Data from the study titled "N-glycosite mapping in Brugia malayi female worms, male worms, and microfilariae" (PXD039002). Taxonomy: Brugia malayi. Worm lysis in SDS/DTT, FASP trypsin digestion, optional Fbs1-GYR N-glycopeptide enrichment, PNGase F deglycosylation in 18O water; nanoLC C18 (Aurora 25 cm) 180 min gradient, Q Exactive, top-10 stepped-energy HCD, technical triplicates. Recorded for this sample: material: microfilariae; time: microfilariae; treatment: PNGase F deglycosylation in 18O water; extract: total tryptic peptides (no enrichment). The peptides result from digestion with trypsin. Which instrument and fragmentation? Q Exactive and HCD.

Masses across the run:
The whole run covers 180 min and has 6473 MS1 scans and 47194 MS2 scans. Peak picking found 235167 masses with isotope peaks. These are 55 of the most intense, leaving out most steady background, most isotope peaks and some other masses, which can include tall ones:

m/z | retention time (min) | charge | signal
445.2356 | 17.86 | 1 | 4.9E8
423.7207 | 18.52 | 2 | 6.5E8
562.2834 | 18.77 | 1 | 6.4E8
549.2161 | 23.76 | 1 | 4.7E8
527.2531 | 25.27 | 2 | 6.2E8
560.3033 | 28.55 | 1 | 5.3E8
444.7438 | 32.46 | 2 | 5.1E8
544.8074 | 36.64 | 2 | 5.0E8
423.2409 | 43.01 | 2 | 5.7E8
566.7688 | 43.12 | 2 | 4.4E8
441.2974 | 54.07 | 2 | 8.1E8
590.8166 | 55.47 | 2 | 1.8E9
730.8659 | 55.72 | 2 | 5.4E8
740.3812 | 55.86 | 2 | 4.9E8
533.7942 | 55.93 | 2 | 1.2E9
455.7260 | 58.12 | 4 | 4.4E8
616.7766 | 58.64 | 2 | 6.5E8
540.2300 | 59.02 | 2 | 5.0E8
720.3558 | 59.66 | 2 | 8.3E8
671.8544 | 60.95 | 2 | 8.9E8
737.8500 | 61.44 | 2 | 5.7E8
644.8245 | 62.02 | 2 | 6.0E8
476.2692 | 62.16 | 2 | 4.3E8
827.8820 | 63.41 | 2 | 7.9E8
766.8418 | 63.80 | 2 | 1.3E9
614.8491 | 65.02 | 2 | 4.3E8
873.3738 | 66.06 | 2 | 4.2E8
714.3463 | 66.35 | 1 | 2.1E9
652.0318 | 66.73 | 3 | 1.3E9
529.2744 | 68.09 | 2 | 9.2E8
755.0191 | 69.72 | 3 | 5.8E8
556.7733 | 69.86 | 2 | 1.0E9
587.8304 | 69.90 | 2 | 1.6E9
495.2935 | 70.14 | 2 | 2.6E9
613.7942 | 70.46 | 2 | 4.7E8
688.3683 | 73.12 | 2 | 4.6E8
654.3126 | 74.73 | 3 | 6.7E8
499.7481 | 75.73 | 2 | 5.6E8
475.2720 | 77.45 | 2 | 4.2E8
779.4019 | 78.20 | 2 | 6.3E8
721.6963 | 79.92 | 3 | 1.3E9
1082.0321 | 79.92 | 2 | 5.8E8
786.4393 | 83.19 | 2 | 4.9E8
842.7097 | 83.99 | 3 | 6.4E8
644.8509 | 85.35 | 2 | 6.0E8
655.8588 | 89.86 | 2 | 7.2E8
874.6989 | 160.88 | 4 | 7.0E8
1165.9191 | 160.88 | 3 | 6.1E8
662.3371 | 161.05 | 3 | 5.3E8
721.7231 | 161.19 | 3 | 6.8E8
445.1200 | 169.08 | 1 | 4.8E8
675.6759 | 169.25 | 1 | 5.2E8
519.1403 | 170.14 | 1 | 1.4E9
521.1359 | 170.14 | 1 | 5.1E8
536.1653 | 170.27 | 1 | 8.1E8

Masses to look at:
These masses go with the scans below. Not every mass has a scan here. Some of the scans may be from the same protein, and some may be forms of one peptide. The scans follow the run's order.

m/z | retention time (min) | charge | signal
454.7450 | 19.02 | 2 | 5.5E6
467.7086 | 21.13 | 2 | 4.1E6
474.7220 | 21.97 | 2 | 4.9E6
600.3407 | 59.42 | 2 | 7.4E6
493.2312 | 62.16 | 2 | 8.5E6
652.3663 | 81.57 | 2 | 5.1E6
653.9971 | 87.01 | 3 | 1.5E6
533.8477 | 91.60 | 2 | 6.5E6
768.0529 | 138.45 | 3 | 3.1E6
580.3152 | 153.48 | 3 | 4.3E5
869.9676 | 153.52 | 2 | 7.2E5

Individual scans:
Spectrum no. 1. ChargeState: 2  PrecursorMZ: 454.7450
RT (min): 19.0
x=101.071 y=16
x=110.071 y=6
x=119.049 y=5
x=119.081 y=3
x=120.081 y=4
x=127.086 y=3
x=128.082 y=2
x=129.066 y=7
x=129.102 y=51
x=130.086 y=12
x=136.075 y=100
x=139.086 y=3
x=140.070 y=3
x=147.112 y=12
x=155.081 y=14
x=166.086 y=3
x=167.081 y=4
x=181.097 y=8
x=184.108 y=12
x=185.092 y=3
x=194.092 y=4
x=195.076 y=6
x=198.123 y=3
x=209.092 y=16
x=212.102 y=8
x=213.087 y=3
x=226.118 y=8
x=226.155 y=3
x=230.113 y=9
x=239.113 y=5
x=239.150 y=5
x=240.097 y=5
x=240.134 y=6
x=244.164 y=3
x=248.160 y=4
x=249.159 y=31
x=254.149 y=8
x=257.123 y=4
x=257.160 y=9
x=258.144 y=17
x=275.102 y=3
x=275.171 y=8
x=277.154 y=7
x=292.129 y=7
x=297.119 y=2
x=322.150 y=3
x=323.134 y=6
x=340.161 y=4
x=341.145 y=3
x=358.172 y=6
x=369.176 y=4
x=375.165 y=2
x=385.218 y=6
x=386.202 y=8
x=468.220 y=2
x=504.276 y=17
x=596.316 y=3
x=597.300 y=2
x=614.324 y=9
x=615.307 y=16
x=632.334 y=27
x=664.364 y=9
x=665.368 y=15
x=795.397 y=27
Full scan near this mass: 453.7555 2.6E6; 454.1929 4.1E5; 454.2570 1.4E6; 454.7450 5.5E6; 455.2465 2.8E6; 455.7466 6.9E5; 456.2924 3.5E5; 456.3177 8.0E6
Annotation:
y1 +K: 147.112
y2 +Q: 275.171
y4 +TQ: 504.276
y5 +Q: 632.334
y6 +Y: 795.397
b2 +IY: 277.154
y1-H2O: 129.102
y1-NH3: 130.086
y2-H2O: 257.160
y2-NH3: 258.144
y3-H2O: 385.218
y3-NH3: 386.202
y5-H2O: 614.324
y5-NH3: 615.307
a2: 249.159
internal QT-H2O: 212.102
internal QT: 230.113
internal QQ: 257.123
internal YQ: 292.129
internal QTQ-H2O: 340.161
internal QTQ: 358.172
imm(Q): 101.071
imm(Y): 136.075
Best hit: IYQTQQK
Estimated probability: 99%
Protein: Bm3368, isoform a (Bm3368, A0A0J9XWM0)

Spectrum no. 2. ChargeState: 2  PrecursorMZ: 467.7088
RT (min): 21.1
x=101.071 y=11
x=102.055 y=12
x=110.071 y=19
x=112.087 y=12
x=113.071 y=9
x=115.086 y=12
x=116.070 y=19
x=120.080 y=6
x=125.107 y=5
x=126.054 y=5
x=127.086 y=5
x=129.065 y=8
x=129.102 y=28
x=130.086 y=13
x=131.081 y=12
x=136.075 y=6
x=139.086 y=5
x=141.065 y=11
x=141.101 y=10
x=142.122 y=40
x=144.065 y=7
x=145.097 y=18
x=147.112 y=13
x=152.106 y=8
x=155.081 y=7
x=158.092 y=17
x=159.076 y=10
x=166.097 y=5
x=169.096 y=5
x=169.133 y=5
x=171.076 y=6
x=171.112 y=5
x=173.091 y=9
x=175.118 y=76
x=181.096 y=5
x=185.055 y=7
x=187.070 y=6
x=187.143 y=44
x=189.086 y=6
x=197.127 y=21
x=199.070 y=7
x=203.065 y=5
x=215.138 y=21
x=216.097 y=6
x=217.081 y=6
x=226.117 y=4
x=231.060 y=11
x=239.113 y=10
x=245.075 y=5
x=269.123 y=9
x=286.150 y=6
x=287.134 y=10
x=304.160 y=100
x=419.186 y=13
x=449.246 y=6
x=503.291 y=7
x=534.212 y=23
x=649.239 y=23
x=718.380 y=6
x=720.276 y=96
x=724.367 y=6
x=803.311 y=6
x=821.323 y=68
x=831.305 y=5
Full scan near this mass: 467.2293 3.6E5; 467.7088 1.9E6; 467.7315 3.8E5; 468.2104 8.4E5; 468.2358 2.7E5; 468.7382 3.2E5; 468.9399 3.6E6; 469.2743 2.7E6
Annotation:
y1 +R: 175.118
y2 +E: 304.160
y3 +D: 419.186
y4 +D: 534.212
y5 +D: 649.239
y6 +A: 720.276
y7 +T: 821.323
b2 +IT: 215.138
y1-NH3: 158.092
y2-H2O: 286.150
y2-NH3: 287.134
y7-H2O: 803.311
b2-H2O: 197.127
a2: 187.143
internal TA-CO: 145.097
internal TA-H2O: 155.081
internal AD-CO: 159.076
internal TA: 173.091
internal AD: 187.070
internal DD-CO: 203.065
internal DE-CO: 217.081
internal DD: 231.060
internal DE: 245.075
imm(E): 102.055
imm(R-NH3): 112.087
Best hit: ITADDDER
Estimated probability: 99%
Protein: Cadherin cytoplasmic region family protein (Bm6123, A0A4E9FL36)

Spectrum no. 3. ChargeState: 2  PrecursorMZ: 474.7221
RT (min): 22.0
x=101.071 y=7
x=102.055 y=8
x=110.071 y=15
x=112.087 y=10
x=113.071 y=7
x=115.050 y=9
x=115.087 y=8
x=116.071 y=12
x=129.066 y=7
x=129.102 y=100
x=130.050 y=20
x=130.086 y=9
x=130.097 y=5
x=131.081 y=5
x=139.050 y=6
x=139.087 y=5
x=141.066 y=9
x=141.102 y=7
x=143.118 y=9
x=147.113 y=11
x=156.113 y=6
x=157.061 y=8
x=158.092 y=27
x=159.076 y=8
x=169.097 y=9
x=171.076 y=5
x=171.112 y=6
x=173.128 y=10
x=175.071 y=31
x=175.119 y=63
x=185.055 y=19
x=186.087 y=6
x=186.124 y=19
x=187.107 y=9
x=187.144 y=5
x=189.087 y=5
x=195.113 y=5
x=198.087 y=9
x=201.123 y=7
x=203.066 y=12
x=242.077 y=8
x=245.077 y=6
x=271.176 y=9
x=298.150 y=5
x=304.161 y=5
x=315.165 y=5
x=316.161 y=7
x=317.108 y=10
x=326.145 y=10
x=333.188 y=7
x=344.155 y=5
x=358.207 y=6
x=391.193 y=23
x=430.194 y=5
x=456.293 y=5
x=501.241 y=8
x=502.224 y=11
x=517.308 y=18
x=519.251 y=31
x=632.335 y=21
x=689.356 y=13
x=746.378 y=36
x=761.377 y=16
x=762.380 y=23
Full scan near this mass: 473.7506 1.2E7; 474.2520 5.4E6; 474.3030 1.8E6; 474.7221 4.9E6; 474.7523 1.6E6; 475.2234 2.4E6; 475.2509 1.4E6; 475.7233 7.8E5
Annotation:
y1 +R: 175.119
y2 +E: 304.161
y3 +S: 391.193
y4 +Q: 519.251
y5 +L: 632.335
y6 +G: 689.356
y7 +G: 746.378
b2 +DS: 203.066
b4 +GG: 317.108
b5 +L: 430.194
y1-NH3: 158.092
y4-H2O: 501.241
y4-NH3: 502.224
b2-H2O: 185.055
b3-H2O: 242.077
a2: 175.071
imm(Q): 101.071
imm(E): 102.055
imm(R-NH3): 112.087
Best hit: DSGGLQSER
Estimated probability: 99%
Protein: Cadherin cytoplasmic region family protein (Bm6123, A0A4E9FL36)
Probably mixed in: GKEDALGTR (2+, m/z 473.75): b2 186.124, b3 315.165, y3 333.188, y5 517.308, y7 761.377

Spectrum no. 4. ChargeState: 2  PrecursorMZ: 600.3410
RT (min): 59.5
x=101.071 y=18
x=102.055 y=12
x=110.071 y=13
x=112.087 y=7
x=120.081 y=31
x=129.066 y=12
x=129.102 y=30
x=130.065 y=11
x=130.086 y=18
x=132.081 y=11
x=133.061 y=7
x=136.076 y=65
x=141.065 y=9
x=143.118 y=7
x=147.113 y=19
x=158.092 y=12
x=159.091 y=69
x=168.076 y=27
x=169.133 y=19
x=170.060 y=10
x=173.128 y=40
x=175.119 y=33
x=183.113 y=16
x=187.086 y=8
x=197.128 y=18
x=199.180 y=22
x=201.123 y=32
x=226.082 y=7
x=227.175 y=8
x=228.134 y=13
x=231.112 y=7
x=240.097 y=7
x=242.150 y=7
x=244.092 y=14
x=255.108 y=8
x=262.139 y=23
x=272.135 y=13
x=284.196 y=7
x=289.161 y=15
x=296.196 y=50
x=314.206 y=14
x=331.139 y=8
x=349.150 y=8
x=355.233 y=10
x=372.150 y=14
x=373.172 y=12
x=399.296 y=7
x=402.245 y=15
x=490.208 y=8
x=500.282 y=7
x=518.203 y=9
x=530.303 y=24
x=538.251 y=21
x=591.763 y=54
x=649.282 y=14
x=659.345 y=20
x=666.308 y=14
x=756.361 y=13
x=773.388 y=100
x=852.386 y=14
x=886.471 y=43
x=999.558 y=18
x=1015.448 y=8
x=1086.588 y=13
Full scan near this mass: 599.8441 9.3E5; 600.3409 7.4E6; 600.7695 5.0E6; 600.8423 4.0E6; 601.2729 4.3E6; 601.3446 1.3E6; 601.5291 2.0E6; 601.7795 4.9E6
Annotation:
y1 +R: 175.119
y2 +N: 289.161
y3 +I: 402.245
y4 +Q: 530.303
y5 +E: 659.345
y6 +N: 773.388
y7 +I: 886.471
y8 +L: 999.558
y8 2+: 500.282
y9 +S: 1086.588
b2 +LS: 201.123
b3 +L: 314.206
y1-NH3: 158.092
y2-NH3: 272.135
y6-NH3: 756.361
b2-H2O: 183.113
b3-H2O: 296.196
a2: 173.128
internal NEQ: 372.150
imm(Q): 101.071
imm(E): 102.055
imm(R-NH3): 112.087
Best hit: LSLINEQINR
Estimated probability: 99%
Protein: Bm5703, isoform a (Bm5703, A0A0J9XWQ2)

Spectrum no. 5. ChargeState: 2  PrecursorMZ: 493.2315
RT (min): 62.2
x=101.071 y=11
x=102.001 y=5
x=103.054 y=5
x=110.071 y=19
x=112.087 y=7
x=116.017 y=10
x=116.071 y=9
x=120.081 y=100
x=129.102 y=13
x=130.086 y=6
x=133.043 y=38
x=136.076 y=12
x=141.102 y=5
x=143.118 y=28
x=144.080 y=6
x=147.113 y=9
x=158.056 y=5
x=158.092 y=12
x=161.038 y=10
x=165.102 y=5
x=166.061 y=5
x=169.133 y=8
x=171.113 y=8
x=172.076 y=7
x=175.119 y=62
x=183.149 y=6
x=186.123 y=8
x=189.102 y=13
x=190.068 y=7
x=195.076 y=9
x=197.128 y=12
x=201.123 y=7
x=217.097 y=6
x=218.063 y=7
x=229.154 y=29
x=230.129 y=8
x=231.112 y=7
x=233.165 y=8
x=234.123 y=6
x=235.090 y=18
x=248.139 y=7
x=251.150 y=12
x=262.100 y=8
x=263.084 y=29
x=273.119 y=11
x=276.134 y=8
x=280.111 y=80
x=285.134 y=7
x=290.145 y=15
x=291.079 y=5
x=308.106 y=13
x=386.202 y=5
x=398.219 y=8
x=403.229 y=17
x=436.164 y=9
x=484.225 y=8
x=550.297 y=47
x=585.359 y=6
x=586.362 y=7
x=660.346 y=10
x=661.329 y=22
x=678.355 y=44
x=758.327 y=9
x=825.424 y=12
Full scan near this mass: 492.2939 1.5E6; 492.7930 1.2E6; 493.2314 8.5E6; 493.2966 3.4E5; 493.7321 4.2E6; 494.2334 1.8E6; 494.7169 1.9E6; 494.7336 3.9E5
Annotation:
y1 +R: 175.119
y2 +D: 290.145
y3 +L: 403.229
y4 +F: 550.297
y5 +Q: 678.355
y6 +F: 825.424
b2 +C[+57.0215]F: 308.106
b3 +Q: 436.164
y1-NH3: 158.092
y2-NH3: 273.119
y3-NH3: 386.202
y5-H2O: 660.346
y5-NH3: 661.329
a1: 133.043
a2: 280.111
precursor-H2O 2+: 484.225
internal FQ-CO: 248.139
internal FQ: 276.134
imm(Q): 101.071
imm(R-NH3): 112.087
imm(F): 120.081
Best hit: C[+57.0215]FQFLDR
Estimated probability: 99%
Protein: Bm3368, isoform a (Bm3368, A0A0J9XWM0)

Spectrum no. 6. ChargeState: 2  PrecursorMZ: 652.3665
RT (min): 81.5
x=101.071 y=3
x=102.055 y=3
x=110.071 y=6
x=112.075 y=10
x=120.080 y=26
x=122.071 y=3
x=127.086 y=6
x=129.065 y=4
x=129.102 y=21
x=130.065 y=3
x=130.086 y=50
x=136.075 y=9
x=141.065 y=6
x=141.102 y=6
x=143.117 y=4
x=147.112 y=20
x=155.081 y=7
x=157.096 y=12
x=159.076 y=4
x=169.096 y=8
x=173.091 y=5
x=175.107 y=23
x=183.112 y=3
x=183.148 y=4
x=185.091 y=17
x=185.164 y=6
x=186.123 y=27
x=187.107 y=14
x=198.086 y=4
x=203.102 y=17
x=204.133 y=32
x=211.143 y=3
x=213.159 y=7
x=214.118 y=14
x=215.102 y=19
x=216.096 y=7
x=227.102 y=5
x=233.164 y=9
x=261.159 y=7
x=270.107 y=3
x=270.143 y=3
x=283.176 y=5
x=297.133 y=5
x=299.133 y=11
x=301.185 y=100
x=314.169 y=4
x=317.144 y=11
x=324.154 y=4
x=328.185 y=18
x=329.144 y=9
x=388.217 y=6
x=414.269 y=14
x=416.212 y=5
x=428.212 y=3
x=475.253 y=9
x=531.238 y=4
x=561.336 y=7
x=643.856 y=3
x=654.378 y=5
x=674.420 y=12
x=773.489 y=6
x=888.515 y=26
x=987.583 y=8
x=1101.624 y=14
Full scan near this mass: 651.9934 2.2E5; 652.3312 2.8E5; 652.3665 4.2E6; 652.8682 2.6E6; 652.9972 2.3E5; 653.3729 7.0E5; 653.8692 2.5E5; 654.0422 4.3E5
Annotation:
y1 +K: 147.112
y2 +G: 204.133
y3 +P: 301.185
y4 +L: 414.269
y5 +F: 561.336
y6 +L: 674.420
y7 +V: 773.489
y8 +D: 888.515
y9 +V: 987.583
y10 +N: 1101.624
b2 +TT: 203.102
b3 +N: 317.144
b4 +V: 416.212
b5 +D: 531.238
y1-H2O: 129.102
y1-NH3: 130.086
y2-H2O: 186.123
y2-NH3: 187.107
y3-H2O: 283.176
b2-H2O: 185.091
b3-H2O: 299.133
a2: 175.107
a4: 388.217
precursor-NH3 2+: 643.856
internal PG-CO: 127.086
internal PG: 155.081
internal LP-CO: 183.148
internal VL-CO: 185.164
internal TN-H2O: 198.086
internal LP: 211.143
internal VL: 213.159
internal NV: 214.118
internal VD: 215.102
internal TN: 216.096
internal LF-CO: 233.164
internal LF: 261.159
internal VDV: 314.169
internal DVL: 328.185
internal NVD: 329.144
internal NVDV: 428.212
internal DVLF: 475.253
imm(F): 120.080
Best hit: TTNVDVLFLPGK
Estimated probability: 99%
Protein: Cadherin cytoplasmic region family protein (Bm6123, A0A4E9FL36)

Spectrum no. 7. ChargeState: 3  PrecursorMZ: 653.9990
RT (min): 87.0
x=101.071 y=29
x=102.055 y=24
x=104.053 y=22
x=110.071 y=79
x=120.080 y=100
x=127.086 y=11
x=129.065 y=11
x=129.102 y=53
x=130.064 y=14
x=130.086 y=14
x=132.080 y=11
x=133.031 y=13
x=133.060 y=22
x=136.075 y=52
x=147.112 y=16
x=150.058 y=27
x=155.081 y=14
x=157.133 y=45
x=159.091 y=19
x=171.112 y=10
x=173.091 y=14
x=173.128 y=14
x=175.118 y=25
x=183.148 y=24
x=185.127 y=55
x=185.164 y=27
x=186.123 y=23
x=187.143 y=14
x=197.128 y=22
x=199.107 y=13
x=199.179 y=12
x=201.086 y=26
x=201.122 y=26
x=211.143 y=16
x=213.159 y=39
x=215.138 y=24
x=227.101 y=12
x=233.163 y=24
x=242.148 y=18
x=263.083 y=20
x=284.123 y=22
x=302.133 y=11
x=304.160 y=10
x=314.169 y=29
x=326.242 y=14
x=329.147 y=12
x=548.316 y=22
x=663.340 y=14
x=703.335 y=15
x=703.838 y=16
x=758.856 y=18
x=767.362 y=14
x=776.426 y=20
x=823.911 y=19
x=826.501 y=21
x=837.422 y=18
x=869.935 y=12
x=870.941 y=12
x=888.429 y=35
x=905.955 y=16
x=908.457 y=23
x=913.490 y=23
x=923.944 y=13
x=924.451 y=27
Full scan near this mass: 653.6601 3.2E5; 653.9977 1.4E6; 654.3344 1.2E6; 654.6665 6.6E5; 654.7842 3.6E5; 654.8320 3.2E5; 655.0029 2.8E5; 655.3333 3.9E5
Annotation:
y4: 548.316
y5 +D: 663.340
y6 +L: 776.426
y7 +H: 913.490
y11 2+: 703.335
y12 2+ +Q: 767.362
y13 2+ +L: 823.911
y14 2+ +E: 888.429
y15 2+ +A: 923.944
b2 +IA: 185.127
b3 +E: 314.169
y12-NH3 2+: 758.856
a2: 157.133
imm(Q): 101.071
imm(E): 102.055
imm(H): 110.071
imm(F): 120.080
imm(Y): 136.075
y11 2+ isotope: 703.838
y15 2+ isotope: 924.451
Best hit: IAELQTEDFHLDRPLY
Estimated probability: 99%
Protein: Bm3368, isoform a (Bm3368, A0A0J9XWM0)

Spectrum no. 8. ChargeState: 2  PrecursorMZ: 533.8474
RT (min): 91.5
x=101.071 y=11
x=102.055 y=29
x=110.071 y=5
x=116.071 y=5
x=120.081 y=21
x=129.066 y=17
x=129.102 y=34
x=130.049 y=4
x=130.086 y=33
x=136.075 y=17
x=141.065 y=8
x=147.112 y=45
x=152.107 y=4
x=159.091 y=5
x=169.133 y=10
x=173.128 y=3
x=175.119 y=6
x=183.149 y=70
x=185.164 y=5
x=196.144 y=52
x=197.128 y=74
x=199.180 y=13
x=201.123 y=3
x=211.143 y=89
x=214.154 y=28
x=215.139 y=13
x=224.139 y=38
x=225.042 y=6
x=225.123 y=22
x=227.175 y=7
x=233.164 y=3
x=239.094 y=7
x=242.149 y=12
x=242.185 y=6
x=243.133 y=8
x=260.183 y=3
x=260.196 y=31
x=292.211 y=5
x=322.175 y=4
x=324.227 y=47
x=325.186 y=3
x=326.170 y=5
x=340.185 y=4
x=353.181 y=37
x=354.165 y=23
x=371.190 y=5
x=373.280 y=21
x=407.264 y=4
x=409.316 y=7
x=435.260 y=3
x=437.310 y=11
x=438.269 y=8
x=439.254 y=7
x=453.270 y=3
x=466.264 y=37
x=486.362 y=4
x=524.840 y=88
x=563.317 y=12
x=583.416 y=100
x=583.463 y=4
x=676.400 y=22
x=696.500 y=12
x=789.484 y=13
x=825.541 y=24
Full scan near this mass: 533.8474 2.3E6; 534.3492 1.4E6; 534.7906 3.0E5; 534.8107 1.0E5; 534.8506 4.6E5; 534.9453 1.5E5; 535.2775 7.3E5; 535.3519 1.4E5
Annotation:
y1 +K: 147.112
y2 +L: 260.196
y3 +I: 373.280
y4 +I: 486.362
y5 +P: 583.416
y5 2+: 292.211
y6 +I: 696.500
y7 +E: 825.541
b2 +QL: 242.149
b3 +E: 371.190
y1-H2O: 129.102
y1-NH3: 130.086
y2-H2O: 242.185
b2-H2O: 224.139
b2-NH3: 225.123
b3-H2O: 353.181
b3-NH3: 354.165
b4-H2O: 466.264
b5-H2O: 563.317
b6-H2O: 676.400
b7-H2O: 789.484
a1: 101.071
a2: 214.154
precursor-H2O 2+: 524.840
internal IP-CO: 183.149
internal II-CO: 199.180
internal IP: 211.143
internal LE-CO: 215.139
internal II: 227.175
internal LE: 243.133
internal EIP-H2O: 322.175
internal IPI: 324.227
internal EIP: 340.185
internal IPII: 437.310
internal LEIP: 453.270
imm(E): 102.055
Best hit: QLEIPIILK
Estimated probability: 99%
Protein: Cadherin cytoplasmic region family protein (Bm6123, A0A4E9FL36)

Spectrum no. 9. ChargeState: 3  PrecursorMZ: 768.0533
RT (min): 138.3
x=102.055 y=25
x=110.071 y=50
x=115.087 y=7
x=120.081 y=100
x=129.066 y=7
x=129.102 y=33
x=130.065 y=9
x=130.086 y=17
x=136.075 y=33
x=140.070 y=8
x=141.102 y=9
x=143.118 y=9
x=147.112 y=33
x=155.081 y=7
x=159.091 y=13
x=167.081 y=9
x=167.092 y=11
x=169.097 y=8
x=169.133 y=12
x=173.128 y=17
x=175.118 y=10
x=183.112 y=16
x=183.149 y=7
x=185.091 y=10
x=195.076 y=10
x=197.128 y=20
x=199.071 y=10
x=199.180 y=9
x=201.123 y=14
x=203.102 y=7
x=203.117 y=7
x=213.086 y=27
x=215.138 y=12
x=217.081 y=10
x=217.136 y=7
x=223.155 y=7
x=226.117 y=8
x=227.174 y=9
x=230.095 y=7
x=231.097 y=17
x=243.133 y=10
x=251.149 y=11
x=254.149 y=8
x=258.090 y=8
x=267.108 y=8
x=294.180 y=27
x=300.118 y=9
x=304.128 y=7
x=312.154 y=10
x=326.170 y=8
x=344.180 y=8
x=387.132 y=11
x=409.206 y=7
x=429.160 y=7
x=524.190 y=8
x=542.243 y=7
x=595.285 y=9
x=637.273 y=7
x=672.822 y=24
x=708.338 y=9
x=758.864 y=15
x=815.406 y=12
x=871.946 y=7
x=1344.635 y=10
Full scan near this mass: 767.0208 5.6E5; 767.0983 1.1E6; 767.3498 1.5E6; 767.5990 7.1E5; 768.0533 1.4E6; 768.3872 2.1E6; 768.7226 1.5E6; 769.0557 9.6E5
Annotation:
y1 +K: 147.112
y2 +F: 294.180
y3 +D: 409.206
y4 +W: 595.285
y10 2+: 672.822
y11 2+ +A: 708.338
y12 2+ +T: 758.864
y13 2+ +L: 815.406
y14 2+ +L: 871.946
b2 +LS: 201.123
b12: 1344.635
y1-H2O: 129.102
y1-NH3: 130.086
b2-H2O: 183.112
b3-H2O: 312.154
b5-H2O: 542.243
a2: 173.128
internal AP-CO: 141.102
internal AP: 169.097
internal LT-H2O: 197.128
internal SE-H2O: 199.071
internal LL-CO: 199.180
internal ET-CO: 203.102
internal ET-H2O: 213.086
internal LT: 215.138
internal SE: 217.081
internal HL-CO: 223.155
internal LL: 227.174
internal PC[+57.0215]-CO: 230.095
internal ET: 231.097
internal EL: 243.133
internal HL: 251.149
internal PC[+57.0215]: 258.090
internal EH: 267.108
internal TEL-H2O: 326.170
internal TEL: 344.180
internal PC[+57.0215]E: 387.132
internal PC[+57.0215]EH: 524.190
internal PC[+57.0215]EHL: 637.273
imm(E): 102.055
imm(H): 110.071
imm(F): 120.081
imm(W): 159.091
Best hit: LSETELLTAPC[+57.0215]EHLIWDFK
Estimated probability: 99%
Protein: Bm3368, isoform a (Bm3368, A0A0J9XWM0)

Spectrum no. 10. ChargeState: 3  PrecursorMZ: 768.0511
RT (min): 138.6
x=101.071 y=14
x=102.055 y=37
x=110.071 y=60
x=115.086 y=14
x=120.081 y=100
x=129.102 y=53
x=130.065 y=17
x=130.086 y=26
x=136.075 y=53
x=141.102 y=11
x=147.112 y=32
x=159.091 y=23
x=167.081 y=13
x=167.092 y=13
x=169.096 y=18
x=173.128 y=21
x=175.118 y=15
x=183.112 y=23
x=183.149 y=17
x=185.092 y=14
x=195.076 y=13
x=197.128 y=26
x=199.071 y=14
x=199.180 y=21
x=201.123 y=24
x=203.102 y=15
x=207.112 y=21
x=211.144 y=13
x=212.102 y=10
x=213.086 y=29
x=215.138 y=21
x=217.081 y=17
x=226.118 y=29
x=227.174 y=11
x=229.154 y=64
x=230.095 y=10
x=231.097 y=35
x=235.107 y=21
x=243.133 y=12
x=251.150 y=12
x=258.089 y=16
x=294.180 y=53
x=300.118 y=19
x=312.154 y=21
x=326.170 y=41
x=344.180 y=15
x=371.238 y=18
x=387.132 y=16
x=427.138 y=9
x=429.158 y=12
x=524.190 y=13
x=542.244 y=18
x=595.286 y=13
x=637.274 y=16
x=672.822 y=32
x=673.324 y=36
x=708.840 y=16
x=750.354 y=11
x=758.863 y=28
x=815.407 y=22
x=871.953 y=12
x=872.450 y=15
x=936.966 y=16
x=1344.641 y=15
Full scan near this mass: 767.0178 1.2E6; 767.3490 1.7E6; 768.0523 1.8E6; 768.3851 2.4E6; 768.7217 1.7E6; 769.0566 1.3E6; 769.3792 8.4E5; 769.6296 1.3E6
The same precursor as scan 9 and at about the same time. Recurring here: scan 9's b12, y1, y2, y4, y10 2+, y12 2+, y13 2+ and y14 2+.
Annotation:
y1 +K: 147.112
y2 +F: 294.180
y4 +WD: 595.286
y10 2+: 672.822
y12 2+ +TA: 758.863
y13 2+ +L: 815.407
y14 2+ +L: 871.953
b2 +LS: 201.123
b12: 1344.641
y1-H2O: 129.102
y1-NH3: 130.086
y12-NH3 2+: 750.354
b2-H2O: 183.112
b3-H2O: 312.154
b5-H2O: 542.244
a2: 173.128
internal TEL-H2O: 326.170
internal TEL: 344.180
internal PC[+57.0215]E: 387.132
internal C[+57.0215]EH: 427.138
internal PC[+57.0215]EH: 524.190
internal PC[+57.0215]EHL: 637.274
imm(E): 102.055
imm(H): 110.071
imm(F): 120.081
imm(W): 159.091
y10 2+ isotope: 673.324
y14 2+ isotope: 872.450
Best hit: LSETELLTAPC[+57.0215]EHLIWDFK
Estimated probability: 99%
Protein: Bm3368, isoform a (Bm3368, A0A0J9XWM0)

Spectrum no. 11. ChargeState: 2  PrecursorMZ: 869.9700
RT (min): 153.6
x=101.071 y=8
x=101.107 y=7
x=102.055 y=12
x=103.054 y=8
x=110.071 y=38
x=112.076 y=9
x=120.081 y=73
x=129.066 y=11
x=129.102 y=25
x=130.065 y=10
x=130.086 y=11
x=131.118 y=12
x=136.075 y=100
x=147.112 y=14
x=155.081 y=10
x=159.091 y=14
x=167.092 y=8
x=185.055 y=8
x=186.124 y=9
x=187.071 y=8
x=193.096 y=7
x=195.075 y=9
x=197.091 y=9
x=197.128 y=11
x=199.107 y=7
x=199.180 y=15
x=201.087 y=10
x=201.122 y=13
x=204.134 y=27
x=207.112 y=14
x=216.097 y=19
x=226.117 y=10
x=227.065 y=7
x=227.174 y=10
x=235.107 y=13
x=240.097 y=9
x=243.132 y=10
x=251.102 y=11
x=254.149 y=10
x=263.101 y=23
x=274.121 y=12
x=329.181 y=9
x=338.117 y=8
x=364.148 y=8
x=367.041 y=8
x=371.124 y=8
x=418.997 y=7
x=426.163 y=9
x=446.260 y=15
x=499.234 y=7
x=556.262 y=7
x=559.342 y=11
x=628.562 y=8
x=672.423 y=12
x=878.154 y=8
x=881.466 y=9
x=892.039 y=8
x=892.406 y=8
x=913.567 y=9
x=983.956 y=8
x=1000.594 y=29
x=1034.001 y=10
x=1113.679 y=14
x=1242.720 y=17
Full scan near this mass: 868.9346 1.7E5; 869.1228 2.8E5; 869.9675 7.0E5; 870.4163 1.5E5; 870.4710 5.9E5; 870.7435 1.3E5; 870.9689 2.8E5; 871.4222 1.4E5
Annotation:
y1 +K: 147.112
y2 +G: 204.134
y4 +EI: 446.260
y5 +L: 559.342
y6 +L: 672.423
y8 +QL: 913.567
y9 +S: 1000.594
y10 +I: 1113.679
y11 +E: 1242.720
b2 +FD: 263.101
b3 +Y: 426.163
y1-H2O: 129.102
y1-NH3: 130.086
y2-H2O: 186.124
a2: 235.107
internal LL-CO: 199.180
internal AE: 201.087
internal IS: 201.122
internal SQ: 216.097
internal LL: 227.174
internal EI: 243.132
internal ISQ: 329.181
internal YAE: 364.148
imm(Q): 101.071
imm(K): 101.107
imm(E): 102.055
imm(F): 120.081
imm(Y): 136.075
Best hit: FDYAEISQLLLEIGK
Estimated probability: 99%
Protein: Bm2820 (Bm2820, A0A0I9N4F2)

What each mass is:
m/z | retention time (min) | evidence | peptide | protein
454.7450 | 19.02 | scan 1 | IYQTQQK | Bm3368, isoform a (A0A0J9XWM0)
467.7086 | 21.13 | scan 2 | ITADDDER | Cadherin cytoplasmic region family protein (A0A4E9FL36)
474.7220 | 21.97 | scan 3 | DSGGLQSER | Cadherin cytoplasmic region family protein (A0A4E9FL36)
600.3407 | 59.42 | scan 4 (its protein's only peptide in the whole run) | LSLINEQINR | Bm5703, isoform a (A0A0J9XWQ2) (rests on one peptide)
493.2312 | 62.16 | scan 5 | C[+57.0215]FQFLDR | Bm3368, isoform a (A0A0J9XWM0)
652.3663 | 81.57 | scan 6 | TTNVDVLFLPGK | Cadherin cytoplasmic region family protein (A0A4E9FL36)
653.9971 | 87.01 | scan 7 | IAELQTEDFHLDRPLY | Bm3368, isoform a (A0A0J9XWM0)
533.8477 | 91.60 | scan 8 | QLEIPIILK | Cadherin cytoplasmic region family protein (A0A4E9FL36)
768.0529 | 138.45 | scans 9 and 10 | LSETELLTAPC[+57.0215]EHLIWDFK | Bm3368, isoform a (A0A0J9XWM0)
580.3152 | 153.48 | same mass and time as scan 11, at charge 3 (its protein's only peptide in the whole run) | FDYAEISQLLLEIGK | Bm2820 (A0A0I9N4F2) (rests on one peptide)
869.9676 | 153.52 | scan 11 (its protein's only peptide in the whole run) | FDYAEISQLLLEIGK | Bm2820 (A0A0I9N4F2) (rests on one peptide)

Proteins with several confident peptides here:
- Scans 1, 5, 7, 9 and 10: 4 peptides of Bm3368, isoform a (Bm3368, A0A0J9XWM0). These scans cover residues 118-136, 192-198, 255-261 and 280-295 of its 1195 residues.
- Scans 2, 3, 6 and 8: 4 peptides of Cadherin cytoplasmic region family protein (Bm6123, A0A4E9FL36). These scans cover residues 343-360, 813-820 and 954-965 of its 1354 residues.